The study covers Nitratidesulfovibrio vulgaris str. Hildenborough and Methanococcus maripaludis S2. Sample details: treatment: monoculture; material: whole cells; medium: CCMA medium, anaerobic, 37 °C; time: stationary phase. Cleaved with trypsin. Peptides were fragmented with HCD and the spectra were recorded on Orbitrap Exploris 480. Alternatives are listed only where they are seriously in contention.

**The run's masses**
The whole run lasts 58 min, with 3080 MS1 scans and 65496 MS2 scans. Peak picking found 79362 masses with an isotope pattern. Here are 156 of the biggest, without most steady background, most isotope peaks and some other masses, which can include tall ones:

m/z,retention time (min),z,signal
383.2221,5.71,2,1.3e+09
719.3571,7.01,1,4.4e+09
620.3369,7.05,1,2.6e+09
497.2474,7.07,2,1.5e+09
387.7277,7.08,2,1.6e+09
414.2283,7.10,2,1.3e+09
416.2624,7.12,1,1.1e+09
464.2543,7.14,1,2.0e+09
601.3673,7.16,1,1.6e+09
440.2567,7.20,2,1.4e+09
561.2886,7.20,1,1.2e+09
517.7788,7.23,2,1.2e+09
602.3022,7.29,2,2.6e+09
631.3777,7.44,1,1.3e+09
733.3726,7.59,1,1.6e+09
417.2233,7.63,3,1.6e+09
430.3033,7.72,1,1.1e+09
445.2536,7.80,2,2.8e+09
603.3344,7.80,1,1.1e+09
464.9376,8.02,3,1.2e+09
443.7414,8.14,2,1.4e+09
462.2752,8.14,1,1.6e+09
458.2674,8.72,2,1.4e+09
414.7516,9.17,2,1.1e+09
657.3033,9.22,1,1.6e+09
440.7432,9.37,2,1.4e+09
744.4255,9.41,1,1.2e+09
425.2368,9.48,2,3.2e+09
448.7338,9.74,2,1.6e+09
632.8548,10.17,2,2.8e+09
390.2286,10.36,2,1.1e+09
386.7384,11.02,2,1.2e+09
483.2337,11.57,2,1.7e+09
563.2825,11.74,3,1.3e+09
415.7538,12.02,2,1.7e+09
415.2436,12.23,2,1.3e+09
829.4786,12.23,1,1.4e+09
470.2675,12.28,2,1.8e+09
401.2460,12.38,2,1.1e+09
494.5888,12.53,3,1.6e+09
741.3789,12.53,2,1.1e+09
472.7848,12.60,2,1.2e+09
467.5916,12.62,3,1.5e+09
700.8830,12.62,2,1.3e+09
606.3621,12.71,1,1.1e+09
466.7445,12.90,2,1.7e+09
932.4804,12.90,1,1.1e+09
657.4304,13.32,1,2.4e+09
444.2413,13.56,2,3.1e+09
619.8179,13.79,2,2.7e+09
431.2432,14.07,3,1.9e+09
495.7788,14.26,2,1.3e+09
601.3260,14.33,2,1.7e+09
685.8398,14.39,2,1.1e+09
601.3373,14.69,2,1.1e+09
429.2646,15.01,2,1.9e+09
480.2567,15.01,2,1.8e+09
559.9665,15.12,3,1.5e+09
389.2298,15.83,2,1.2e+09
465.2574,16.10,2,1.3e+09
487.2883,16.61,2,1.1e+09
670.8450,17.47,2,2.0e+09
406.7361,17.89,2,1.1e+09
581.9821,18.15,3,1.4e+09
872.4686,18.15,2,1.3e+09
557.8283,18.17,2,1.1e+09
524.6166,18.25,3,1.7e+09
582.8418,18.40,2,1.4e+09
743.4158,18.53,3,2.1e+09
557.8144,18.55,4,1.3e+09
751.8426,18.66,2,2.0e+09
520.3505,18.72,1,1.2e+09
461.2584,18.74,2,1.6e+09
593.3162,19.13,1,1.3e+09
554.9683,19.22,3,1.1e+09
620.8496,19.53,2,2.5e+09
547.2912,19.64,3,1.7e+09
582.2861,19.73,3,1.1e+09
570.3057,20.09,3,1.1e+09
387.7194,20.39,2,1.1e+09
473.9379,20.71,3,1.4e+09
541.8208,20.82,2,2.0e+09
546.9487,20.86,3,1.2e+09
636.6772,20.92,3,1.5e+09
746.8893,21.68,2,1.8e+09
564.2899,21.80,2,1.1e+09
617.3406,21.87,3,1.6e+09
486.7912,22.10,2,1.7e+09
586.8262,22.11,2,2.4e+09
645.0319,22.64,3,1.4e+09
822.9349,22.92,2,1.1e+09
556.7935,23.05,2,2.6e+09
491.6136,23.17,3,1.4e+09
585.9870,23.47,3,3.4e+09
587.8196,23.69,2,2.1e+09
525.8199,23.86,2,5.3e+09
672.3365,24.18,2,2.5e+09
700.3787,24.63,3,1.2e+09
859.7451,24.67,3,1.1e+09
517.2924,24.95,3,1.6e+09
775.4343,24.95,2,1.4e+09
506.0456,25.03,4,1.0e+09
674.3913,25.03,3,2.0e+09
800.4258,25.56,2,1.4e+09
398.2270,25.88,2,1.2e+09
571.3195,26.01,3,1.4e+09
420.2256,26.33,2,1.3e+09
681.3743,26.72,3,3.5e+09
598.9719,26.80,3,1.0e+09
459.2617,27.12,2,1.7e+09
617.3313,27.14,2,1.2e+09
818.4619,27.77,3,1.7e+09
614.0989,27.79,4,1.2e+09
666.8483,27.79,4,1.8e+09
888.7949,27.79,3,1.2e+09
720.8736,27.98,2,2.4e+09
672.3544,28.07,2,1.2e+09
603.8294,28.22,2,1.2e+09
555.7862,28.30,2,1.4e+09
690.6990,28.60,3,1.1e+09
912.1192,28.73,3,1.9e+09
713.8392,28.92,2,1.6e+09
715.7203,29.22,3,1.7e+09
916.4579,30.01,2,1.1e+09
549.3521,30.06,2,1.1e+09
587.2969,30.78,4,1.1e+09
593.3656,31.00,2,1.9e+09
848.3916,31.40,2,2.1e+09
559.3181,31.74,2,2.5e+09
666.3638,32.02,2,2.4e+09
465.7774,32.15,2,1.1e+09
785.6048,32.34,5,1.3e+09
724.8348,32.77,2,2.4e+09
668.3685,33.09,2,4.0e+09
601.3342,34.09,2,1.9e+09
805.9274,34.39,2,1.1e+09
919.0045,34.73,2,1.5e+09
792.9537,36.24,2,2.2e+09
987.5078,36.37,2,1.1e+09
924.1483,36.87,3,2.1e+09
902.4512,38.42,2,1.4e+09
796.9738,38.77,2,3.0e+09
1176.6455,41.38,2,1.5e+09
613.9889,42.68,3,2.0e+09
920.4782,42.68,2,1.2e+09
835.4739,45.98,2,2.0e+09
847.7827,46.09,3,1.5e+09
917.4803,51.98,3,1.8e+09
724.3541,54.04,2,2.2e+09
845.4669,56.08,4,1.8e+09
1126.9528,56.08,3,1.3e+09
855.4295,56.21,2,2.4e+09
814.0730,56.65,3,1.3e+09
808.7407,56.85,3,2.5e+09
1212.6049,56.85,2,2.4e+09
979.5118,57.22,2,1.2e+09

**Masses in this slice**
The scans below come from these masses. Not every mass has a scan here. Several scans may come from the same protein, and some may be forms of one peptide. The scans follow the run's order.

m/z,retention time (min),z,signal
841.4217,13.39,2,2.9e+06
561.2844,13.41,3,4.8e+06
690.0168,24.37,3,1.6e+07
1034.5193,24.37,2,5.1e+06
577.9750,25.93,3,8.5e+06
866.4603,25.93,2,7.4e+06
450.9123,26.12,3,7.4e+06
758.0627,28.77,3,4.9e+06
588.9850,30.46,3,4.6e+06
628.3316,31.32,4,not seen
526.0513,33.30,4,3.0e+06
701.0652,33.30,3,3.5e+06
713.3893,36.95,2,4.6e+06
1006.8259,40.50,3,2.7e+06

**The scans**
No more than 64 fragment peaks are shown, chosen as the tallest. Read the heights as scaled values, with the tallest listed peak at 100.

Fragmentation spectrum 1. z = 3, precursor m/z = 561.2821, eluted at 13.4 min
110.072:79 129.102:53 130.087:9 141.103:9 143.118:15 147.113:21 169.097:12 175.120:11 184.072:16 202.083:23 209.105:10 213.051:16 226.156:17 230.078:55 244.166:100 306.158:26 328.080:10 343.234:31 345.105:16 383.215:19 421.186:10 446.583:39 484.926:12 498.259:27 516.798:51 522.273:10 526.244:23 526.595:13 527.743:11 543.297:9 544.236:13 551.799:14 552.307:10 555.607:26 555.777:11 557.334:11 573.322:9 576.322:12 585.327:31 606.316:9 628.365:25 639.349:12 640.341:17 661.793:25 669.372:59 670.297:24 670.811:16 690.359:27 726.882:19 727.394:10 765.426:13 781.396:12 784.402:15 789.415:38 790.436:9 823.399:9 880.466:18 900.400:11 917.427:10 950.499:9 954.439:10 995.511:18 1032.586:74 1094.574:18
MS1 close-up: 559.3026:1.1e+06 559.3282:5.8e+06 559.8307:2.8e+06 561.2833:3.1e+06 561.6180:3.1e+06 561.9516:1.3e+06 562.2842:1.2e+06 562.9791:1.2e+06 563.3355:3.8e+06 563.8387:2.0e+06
Peak assignments:
147.113	y1
244.166	y2
343.234	y3
557.334	y5
628.365	y6
765.426	y7
383.215	y7^2
1032.586	y10
516.798	y10^2
585.327	y11^2
669.372	y13^2
446.583	y13^3
726.882	y14^2
484.926	y14^3
784.402	y15^2
230.078	b2
345.105	b3
527.743	b10^2
670.297	b13^2
129.102	y1-18
130.087	y1-17
226.156	y2-18
576.322	y11-18^2
213.051	b2-17
328.080	b3-17
661.793	b13-17^2
202.083	a2
555.607	parent-17^3
141.103	int. PA-28
169.097	int. PA
209.105	int. AH
306.158	int. PAH
421.186	int. DPAH
110.072	Imm-H
Likeliest peptide: NDDPAHPAVHAVDVPK
ID confidence: 99%
Could also be: n/a
Source protein: DNA topoisomerase 1 (topA, Q6LYN4)

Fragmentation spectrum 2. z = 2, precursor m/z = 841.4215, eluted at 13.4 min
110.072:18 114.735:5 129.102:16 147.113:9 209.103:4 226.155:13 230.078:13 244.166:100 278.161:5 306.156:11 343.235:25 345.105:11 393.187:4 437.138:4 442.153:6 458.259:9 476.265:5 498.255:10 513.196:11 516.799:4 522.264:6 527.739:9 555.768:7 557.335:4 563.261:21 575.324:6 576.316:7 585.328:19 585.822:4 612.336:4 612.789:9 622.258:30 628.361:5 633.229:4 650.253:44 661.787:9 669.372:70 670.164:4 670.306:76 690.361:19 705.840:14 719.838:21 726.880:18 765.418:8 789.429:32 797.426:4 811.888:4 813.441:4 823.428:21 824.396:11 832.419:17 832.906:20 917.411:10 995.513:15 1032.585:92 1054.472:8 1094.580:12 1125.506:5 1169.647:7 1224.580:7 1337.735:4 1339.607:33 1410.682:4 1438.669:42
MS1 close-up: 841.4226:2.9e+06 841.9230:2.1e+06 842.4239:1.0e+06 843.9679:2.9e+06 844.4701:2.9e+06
Same neutral mass as scan 1, in a different charge state and at about the same time. Recurring here: that scan's y5, y6, y7, y10, y10^2, y11^2, y13^2 and y14^2.
Peak assignments:
147.113	y1
244.166	y2
343.235	y3
458.259	y4
557.335	y5
628.361	y6
765.418	y7
1032.585	y10
516.799	y10^2
1169.647	y11
585.328	y11^2
1337.735	y13
669.372	y13^2
726.880	y14^2
230.078	b2
345.105	b3
442.153	b4
513.196	b5
650.253	b6
917.411	b9
1054.472	b10
527.739	b10^2
1125.506	b11
563.261	b11^2
1224.580	b12
612.789	b12^2
1339.607	b13
670.306	b13^2
1438.669	b14
719.838	b14^2
129.102	y1-18
226.155	y2-18
576.316	y11-18^2
612.336	y12-17^2
633.229	b6-17
661.787	b13-17^2
622.258	a6
1410.682	a14
832.419	parent-18^2
832.906	parent-17^2
209.103	int. AH
306.156	int. PAH
476.265	int. PAVHA
110.072	Imm-H
Likeliest peptide: NDDPAHPAVHAVDVPK
ID confidence: 99%
Could also be: n/a
Source protein: DNA topoisomerase 1 (topA, Q6LYN4)

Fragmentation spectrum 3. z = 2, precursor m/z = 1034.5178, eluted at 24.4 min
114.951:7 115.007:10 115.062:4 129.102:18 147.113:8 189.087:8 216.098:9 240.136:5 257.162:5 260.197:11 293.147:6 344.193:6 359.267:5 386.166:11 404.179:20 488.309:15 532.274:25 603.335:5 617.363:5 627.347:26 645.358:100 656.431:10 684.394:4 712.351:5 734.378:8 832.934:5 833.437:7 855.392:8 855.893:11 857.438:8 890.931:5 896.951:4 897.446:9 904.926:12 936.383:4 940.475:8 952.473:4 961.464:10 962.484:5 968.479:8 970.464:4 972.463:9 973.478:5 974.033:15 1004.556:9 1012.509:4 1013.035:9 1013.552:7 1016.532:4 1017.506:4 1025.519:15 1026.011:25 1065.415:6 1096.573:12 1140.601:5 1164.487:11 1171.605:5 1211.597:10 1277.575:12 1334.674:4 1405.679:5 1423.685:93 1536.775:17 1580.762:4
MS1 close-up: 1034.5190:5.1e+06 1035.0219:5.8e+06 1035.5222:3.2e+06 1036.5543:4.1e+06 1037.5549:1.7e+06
Peak assignments:
147.113	y1
260.197	y2
359.267	y3
488.309	y4
603.335	y5
734.378	y6
897.446	y7
968.479	y8
1096.573	y9
1211.597	y10
1423.685	y12
712.351	y12^2
1536.775	y13
832.934	y14^2
896.951	y15^2
940.475	y16^2
189.087	b2
404.179	b4
532.274	b5
645.358	b6
857.438	b8
972.463	b9
1171.605	b11
1334.674	b12
855.392	b15^2
904.926	b16^2
961.464	b17^2
129.102	y1-18
1405.679	y12-18
386.166	b4-18
627.347	b6-18
952.473	b17-18^2
617.363	a6
1025.519	parent-18^2
1026.011	parent-17^2
216.098	int. SQ
257.162	int. QK
344.193	int. SQK
833.437	y14^2 isotope
855.893	b15^2 isotope
Likeliest peptide: TSSQKLPDDKAYMDEVLK
ID confidence: 99%
Could also be: n/a
Source protein: DNA topoisomerase 1 (topA, Q6LYN4)

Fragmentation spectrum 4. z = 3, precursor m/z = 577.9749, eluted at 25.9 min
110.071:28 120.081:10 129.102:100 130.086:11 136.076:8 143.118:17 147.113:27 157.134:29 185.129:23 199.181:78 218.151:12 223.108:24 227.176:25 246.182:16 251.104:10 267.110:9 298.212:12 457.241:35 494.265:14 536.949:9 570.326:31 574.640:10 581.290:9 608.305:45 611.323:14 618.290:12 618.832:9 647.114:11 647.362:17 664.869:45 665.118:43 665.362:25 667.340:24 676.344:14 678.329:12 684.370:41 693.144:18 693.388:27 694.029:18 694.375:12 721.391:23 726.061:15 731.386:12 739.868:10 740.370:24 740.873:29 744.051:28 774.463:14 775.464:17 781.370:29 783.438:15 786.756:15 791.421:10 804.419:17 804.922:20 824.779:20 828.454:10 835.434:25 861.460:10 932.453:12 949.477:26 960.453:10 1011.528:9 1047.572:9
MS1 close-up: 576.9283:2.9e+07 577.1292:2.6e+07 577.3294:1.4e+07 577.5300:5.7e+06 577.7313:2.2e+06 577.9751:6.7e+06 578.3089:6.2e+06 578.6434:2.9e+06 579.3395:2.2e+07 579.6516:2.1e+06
Peak assignments:
147.113	y1
218.151	y2
494.265	y4
608.305	y5
721.391	y6
835.434	y7
949.477	y8
457.241	b4
570.326	b5
684.370	b6
783.438	b7
1011.528	b9
129.102	y1-18
130.086	y1-17
932.453	y8-17
667.340	b6-17
611.323	b11-17^2
120.081	Imm-F
Likeliest peptide: KNDVINVNNINFEAK
ID confidence: 99%
Could also be: n/a
Source protein: DNA topoisomerase 1 (topA, Q6LYN4)

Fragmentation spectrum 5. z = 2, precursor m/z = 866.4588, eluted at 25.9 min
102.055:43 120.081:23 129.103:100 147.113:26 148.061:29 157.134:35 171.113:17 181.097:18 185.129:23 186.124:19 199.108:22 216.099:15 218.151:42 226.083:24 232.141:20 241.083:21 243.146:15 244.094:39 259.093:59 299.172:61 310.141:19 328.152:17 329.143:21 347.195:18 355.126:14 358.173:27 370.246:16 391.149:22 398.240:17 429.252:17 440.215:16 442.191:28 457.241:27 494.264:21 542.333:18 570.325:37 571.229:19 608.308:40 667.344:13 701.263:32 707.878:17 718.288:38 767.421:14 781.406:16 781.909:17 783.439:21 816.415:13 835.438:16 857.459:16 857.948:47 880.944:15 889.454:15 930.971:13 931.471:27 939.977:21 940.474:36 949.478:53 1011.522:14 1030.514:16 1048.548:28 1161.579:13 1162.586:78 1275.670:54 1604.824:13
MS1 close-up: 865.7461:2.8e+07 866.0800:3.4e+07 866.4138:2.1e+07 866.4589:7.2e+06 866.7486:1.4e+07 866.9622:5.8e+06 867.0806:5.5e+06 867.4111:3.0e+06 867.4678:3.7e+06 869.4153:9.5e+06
Same neutral mass as scan 4, in a different charge state and at about the same time. The peaks in common include that scan's b7, b9, y1, y2, y4, y5, y7 and y8.
Peak assignments:
147.113	y1
218.151	y2
347.195	y3
494.264	y4
608.308	y5
835.438	y7
949.478	y8
1048.548	y9
1162.586	y10
1275.670	y11
243.146	b2
358.173	b3
457.241	b4
570.325	b5
783.439	b7
1011.522	b9
129.103	y1-18
931.471	y8-18
440.215	b4-17
667.344	b6-17
542.333	a5
857.459	parent-18^2
857.948	parent-17^2
102.055	Imm-E
120.081	Imm-F
Likeliest peptide: KNDVINVNNINFEAK
ID confidence: 99%
Could also be: n/a
Source protein: DNA topoisomerase 1 (topA, Q6LYN4)
Likely also present: ALNVGKKEIMAEEFSETPTENEE (3+, m/z 865.74): y1 148.061, b2 185.129, b3 299.172, y3 391.149, b4 398.240, y6 718.288

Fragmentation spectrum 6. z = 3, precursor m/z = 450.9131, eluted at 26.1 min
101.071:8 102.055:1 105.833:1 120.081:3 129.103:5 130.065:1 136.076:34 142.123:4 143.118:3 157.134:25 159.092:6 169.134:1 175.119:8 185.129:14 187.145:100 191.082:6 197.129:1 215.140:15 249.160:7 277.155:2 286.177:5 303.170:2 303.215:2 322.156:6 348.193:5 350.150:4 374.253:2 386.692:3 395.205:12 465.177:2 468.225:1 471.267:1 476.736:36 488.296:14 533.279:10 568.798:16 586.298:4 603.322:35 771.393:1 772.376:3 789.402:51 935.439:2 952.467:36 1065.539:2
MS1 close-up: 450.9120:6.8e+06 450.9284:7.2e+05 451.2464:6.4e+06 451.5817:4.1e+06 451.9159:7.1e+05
Peak assignments:
175.119	y1
303.215	y2
374.253	y3
488.296	y4
603.322	y5
789.402	y6
395.205	y6^2
952.467	y7
476.736	y7^2
533.279	y8^2
568.798	y9^2
215.140	b2
286.177	b3
471.267	y4-17
586.298	y5-17
771.393	y6-18
772.376	y6-17
386.692	y6-17^2
935.439	y7-17
468.225	y7-17^2
197.129	b2-18
187.145	a2
157.134	int. IA-28
185.129	int. IA
249.160	int. LY-28
277.155	int. LY
322.156	int. YW-28
348.193	int. ALY
350.150	int. YW
465.177	int. YWD
136.076	Imm-Y
159.092	Imm-W
Likeliest peptide: TIALYWDNAKR
ID confidence: 99%
Could also be: n/a
Source protein: DNA topoisomerase 1 (topA, Q6LYN4)

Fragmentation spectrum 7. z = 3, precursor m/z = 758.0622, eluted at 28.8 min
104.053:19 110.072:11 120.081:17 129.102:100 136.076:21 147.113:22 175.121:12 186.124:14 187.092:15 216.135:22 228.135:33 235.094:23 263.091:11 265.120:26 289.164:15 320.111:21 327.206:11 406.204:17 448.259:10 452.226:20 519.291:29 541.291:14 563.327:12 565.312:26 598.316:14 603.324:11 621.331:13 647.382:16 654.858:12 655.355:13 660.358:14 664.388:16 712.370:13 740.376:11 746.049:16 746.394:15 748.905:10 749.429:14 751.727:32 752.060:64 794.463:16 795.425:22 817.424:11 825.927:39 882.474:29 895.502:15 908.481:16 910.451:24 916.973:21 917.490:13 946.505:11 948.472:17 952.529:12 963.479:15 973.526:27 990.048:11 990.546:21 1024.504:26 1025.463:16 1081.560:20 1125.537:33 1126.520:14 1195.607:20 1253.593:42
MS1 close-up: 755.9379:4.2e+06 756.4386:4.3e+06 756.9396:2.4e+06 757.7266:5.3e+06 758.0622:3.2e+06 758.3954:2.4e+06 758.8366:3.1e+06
Peak assignments:
175.121	y1
406.204	y4
519.291	y5
647.382	y6
794.463	y7
895.502	y8
448.259	y8^2
1081.560	y10
541.291	y10^2
1195.607	y11
598.316	y11^2
654.858	y12^2
712.370	y13^2
825.927	y15^2
882.474	y16^2
946.505	y17^2
990.048	y18^2
660.358	y18^3
621.331	b5
963.479	b8
817.424	y15-17^2
603.324	b5-18
265.120	a2
751.727	parent-18^3
752.060	parent-17^3
120.081	Imm-F
136.076	Imm-Y
655.355	y12^2 isotope
990.546	y18^2 isotope
Likeliest peptide: EYSKINLDINGETFKLSGSR via the M+1 peak
ID confidence: 99%
Could also be: n/a
Source protein: DNA topoisomerase 1 (topA, Q6LYN4)

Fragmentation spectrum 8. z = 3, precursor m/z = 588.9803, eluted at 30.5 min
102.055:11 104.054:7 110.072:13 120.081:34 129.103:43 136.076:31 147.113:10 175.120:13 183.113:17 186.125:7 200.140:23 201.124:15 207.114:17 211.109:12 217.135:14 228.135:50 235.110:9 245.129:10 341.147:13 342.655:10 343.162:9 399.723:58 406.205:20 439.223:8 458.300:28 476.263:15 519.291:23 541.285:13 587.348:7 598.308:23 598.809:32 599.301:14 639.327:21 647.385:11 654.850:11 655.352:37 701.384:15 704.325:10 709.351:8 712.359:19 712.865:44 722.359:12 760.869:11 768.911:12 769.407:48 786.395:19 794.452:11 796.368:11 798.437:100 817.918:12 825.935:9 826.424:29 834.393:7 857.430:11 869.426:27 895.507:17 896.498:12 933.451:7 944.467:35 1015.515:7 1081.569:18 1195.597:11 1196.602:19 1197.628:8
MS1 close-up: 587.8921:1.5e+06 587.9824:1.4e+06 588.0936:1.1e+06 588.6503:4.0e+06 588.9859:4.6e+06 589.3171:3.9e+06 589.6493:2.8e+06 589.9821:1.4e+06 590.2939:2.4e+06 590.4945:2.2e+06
Peak assignments:
175.120	y1
406.205	y4
519.291	y5
647.385	y6
794.452	y7
895.507	y8
1081.569	y10
541.285	y10^2
1196.602	y11
598.809	y11^2
655.352	y12^2
712.865	y13^2
769.407	y14^2
826.424	y15^2
228.135	b2
245.129	y2-17
817.918	y15-17^2
211.109	b2-17
439.223	b4-17
200.140	a2
343.162	int. NLD
102.055	Imm-E
120.081	Imm-F
Likeliest peptide: INLDIN(deam)GETFKLSGSR
ID confidence: 60%
Could also be: INLDINGETFKLSGSR via the M+1 peak, probability 30%
A deamidated peptide is hard to tell from a heavier isotope of the unmodified one.
Source protein: DNA topoisomerase 1 (topA, Q6LYN4)

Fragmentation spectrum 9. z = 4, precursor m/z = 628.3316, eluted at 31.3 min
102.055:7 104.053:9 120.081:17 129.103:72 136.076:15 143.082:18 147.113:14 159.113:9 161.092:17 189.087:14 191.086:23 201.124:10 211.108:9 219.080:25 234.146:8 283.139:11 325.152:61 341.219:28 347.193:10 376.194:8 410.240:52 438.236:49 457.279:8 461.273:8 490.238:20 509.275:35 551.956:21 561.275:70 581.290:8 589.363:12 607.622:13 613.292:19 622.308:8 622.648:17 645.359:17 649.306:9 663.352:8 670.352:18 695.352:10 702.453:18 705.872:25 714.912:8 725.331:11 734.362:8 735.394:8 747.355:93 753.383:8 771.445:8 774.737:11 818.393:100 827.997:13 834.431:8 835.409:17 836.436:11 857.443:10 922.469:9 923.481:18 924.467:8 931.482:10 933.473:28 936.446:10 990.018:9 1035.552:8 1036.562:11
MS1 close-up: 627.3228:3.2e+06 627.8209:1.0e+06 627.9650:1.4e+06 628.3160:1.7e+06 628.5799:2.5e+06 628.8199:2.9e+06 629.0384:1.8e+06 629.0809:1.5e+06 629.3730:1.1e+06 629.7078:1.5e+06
Compared with scan 3, this peptide measures about 442.28 Da heavier. The peaks in common include scan 3's b2, b6, b8 and y1. Moved by the same mass, divided by the ion's charge: that scan's y12^2 to 933.473 (y16^2 here).
Peak assignments:
147.113	y1
234.146	y2
461.273	y4
589.363	y5
702.453	y6
670.352	y11^2
705.872	y12^2
551.956	y14^3
933.473	y16^2
622.648	y16^3
990.018	y17^2
774.737	y20^3
189.087	b2
645.359	b6
857.443	b8
129.103	y1-18
457.279	y8-17^2
924.467	y16-18^2
161.092	a2
102.055	Imm-E
104.053	Imm-M
136.076	Imm-Y
Likeliest peptide: TSSQKLPDDKAYMDEVLKNLSK
ID confidence: 99%
Could also be: n/a
Source protein: DNA topoisomerase 1 (topA, Q6LYN4)

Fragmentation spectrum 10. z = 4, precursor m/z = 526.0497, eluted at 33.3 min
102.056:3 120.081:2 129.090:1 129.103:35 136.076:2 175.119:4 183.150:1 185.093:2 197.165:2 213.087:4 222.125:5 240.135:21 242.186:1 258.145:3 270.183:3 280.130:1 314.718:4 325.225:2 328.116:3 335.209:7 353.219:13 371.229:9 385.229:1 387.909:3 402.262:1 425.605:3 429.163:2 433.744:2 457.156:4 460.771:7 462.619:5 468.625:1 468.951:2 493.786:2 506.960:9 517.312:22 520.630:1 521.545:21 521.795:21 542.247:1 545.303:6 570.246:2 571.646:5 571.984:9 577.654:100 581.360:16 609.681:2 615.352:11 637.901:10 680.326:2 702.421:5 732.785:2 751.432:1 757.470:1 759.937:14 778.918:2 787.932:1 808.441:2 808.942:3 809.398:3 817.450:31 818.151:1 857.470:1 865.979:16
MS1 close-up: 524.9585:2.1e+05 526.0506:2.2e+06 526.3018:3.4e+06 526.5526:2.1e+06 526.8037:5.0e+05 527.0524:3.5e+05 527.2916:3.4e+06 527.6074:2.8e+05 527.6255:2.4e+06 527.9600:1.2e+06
Peak assignments:
175.119	y1
402.262	y3
314.718	y5^2
757.470	y6
460.771	y7^2
517.312	y8^2
581.360	y9^2
387.909	y9^3
637.901	y10^2
425.605	y10^3
702.421	y11^2
759.937	y12^2
506.960	y12^3
817.450	y13^2
545.303	y13^3
865.979	y14^2
577.654	y14^3
615.352	y15^3
493.786	y16^4
258.145	b2
371.229	b3
385.229	y3-17
808.441	y13-18^2
808.942	y13-17^2
857.470	y14-17^2
240.135	b2-18
353.219	b3-18
680.326	b6-18
102.056	a1
521.545	parent-18^4
521.795	parent-17^4
185.093	int. PD-28
213.087	int. PD
242.186	int. KL
328.116	int. PDD
457.156	int. PDDE
570.246	int. PDDEL
136.076	Imm-Y
Likeliest peptide: EKLPDDELKLYELIARR
ID confidence: 99%
Could also be: n/a
Source protein: DNA topoisomerase 1 (topA, Q6LYN4)

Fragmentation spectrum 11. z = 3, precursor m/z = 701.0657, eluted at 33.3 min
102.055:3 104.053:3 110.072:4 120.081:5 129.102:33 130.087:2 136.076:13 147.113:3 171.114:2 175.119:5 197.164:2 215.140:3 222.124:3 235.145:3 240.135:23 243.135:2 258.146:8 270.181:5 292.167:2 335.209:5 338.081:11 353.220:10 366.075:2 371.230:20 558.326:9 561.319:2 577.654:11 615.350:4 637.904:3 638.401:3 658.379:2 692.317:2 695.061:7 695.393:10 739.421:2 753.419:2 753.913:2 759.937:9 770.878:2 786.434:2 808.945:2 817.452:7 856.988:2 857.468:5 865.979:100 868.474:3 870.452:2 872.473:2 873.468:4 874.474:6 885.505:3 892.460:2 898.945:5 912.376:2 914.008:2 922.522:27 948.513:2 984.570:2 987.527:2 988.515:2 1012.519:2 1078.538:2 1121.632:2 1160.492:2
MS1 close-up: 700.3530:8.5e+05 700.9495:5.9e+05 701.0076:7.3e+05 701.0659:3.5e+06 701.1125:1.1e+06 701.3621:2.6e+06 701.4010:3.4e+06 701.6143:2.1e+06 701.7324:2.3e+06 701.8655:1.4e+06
The same neutral mass as scan 10, at another charge and at about the same time. The peaks in common include that scan's b3, y1, y10^2, y12^2, y13^2, y14^2, y14^3 and y15^3.
Peak assignments:
175.119	y1
637.904	y10^2
759.937	y12^2
817.452	y13^2
865.979	y14^2
577.654	y14^3
922.522	y15^2
615.350	y15^3
258.146	b2
371.230	b3
808.945	y13-17^2
857.468	y14-17^2
914.008	y15-17^2
240.135	b2-18
353.220	b3-18
102.055	a1
695.061	parent-18^3
695.393	parent-17^3
215.140	int. EL-28
243.135	int. EL
136.076	Imm-Y
638.401	y10^2 isotope
Likeliest peptide: EKLPDDELKLYELIARR
ID confidence: 90%
Could also be: n/a
Source protein: DNA topoisomerase 1 (topA, Q6LYN4)

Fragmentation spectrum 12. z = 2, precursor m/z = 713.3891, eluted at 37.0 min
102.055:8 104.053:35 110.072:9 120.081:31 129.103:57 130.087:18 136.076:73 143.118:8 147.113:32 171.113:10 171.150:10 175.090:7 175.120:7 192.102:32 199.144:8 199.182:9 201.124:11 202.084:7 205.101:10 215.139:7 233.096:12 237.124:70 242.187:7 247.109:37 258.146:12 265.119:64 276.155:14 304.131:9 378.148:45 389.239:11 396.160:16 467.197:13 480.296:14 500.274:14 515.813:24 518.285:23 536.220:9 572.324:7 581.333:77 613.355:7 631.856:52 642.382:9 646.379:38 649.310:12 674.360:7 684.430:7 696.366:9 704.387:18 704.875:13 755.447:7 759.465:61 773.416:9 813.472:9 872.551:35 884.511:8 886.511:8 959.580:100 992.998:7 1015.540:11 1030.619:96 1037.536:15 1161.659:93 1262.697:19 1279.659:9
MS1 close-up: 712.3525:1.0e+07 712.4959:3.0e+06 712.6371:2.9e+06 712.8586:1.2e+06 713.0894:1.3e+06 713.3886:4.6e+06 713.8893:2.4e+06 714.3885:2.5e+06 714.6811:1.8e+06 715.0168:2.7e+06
Peak assignments:
147.113	y1
276.155	y2
389.239	y3
518.285	y4
646.379	y5
759.465	y6
872.551	y7
959.580	y8
480.296	y8^2
1030.619	y9
515.813	y9^2
1161.659	y10
581.333	y10^2
1262.697	y11
631.856	y11^2
265.119	b2
396.160	b3
467.197	b4
1037.536	b9
1279.659	b11
129.103	y1-18
130.087	y1-17
258.146	y2-18
500.274	y4-18
572.324	y10-18^2
247.109	b2-18
378.148	b3-18
536.220	b5-18
237.124	a2
704.387	parent-18^2
704.875	parent-17^2
201.124	int. SI
205.101	int. TM-28
233.096	int. TM
242.187	int. IK
304.131	int. TMA
102.055	Imm-E
104.053	Imm-M
136.076	Imm-Y
Likeliest peptide: YTMASIIKELEK
ID confidence: 99%
Could also be: n/a
Source protein: DNA topoisomerase 1 (topA, Q6LYN4)

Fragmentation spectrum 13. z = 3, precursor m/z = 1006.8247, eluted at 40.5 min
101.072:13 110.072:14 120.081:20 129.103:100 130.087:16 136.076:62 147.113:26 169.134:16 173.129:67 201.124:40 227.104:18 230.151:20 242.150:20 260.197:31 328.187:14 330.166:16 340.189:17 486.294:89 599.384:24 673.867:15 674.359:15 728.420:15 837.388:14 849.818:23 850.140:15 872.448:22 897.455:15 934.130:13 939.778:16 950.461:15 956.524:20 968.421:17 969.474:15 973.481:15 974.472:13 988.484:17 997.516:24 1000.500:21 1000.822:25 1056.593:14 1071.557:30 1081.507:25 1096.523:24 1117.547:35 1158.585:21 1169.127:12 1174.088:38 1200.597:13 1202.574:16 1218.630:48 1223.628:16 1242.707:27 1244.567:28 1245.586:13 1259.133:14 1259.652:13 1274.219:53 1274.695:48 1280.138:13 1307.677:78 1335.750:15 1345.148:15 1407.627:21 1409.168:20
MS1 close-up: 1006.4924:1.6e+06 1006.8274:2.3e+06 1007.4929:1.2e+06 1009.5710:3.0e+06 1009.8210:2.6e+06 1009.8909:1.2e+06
Peak assignments:
147.113	y1
260.197	y2
486.294	y4
599.384	y5
728.420	y6
956.524	y8
1071.557	y9
1218.630	y10
673.867	y11^2
1158.585	y18^2
1280.138	y20^2
1409.168	y22^2
201.124	b2
330.166	b3
968.421	b8
1081.507	b9
1244.567	b10
1407.627	b11
129.103	y1-18
130.087	y1-17
1200.597	y10-18
173.129	a2
1000.500	parent-18^3
1000.822	parent-17^3
227.104	int. PE
230.151	int. TK
340.189	int. ELP
110.072	Imm-H
120.081	Imm-F
136.076	Imm-Y
Likeliest peptide: TVEEGWHEIYYYTKFDEVELPELK via the M+1 peak
ID confidence: 99%
Could also be: n/a
Source protein: DNA topoisomerase 1 (topA, Q6LYN4)

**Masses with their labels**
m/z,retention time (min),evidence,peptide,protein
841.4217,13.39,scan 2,NDDPAHPAVHAVDVPK,topA
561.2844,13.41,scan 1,NDDPAHPAVHAVDVPK,topA
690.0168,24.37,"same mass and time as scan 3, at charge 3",TSSQKLPDDKAYMDEVLK,topA
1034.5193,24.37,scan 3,TSSQKLPDDKAYMDEVLK,topA
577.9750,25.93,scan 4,KNDVINVNNINFEAK,topA
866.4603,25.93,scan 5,KNDVINVNNINFEAK,topA
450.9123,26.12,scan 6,TIALYWDNAKR,topA
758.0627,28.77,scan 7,EYSKINLDINGETFKLSGSR via the M+1 peak,topA
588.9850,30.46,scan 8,INLDIN(deam)GETFKLSGSR (uncertain),topA
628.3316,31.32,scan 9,TSSQKLPDDKAYMDEVLKNLSK,topA
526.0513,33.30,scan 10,EKLPDDELKLYELIARR,topA
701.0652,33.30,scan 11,EKLPDDELKLYELIARR,topA
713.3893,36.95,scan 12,YTMASIIKELEK,topA
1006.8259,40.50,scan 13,TVEEGWHEIYYYTKFDEVELPELK via the M+1 peak,topA

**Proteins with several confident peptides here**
- Scans 1, 2, 3, 4, 5, 6, 7, 8, 9, 10, 11, 12 and 13: 10 peptides of DNA topoisomerase 1 (topA, Q6LYN4). These scans cover residues 314-335, 358-460 and 468-479 of its 823 residues.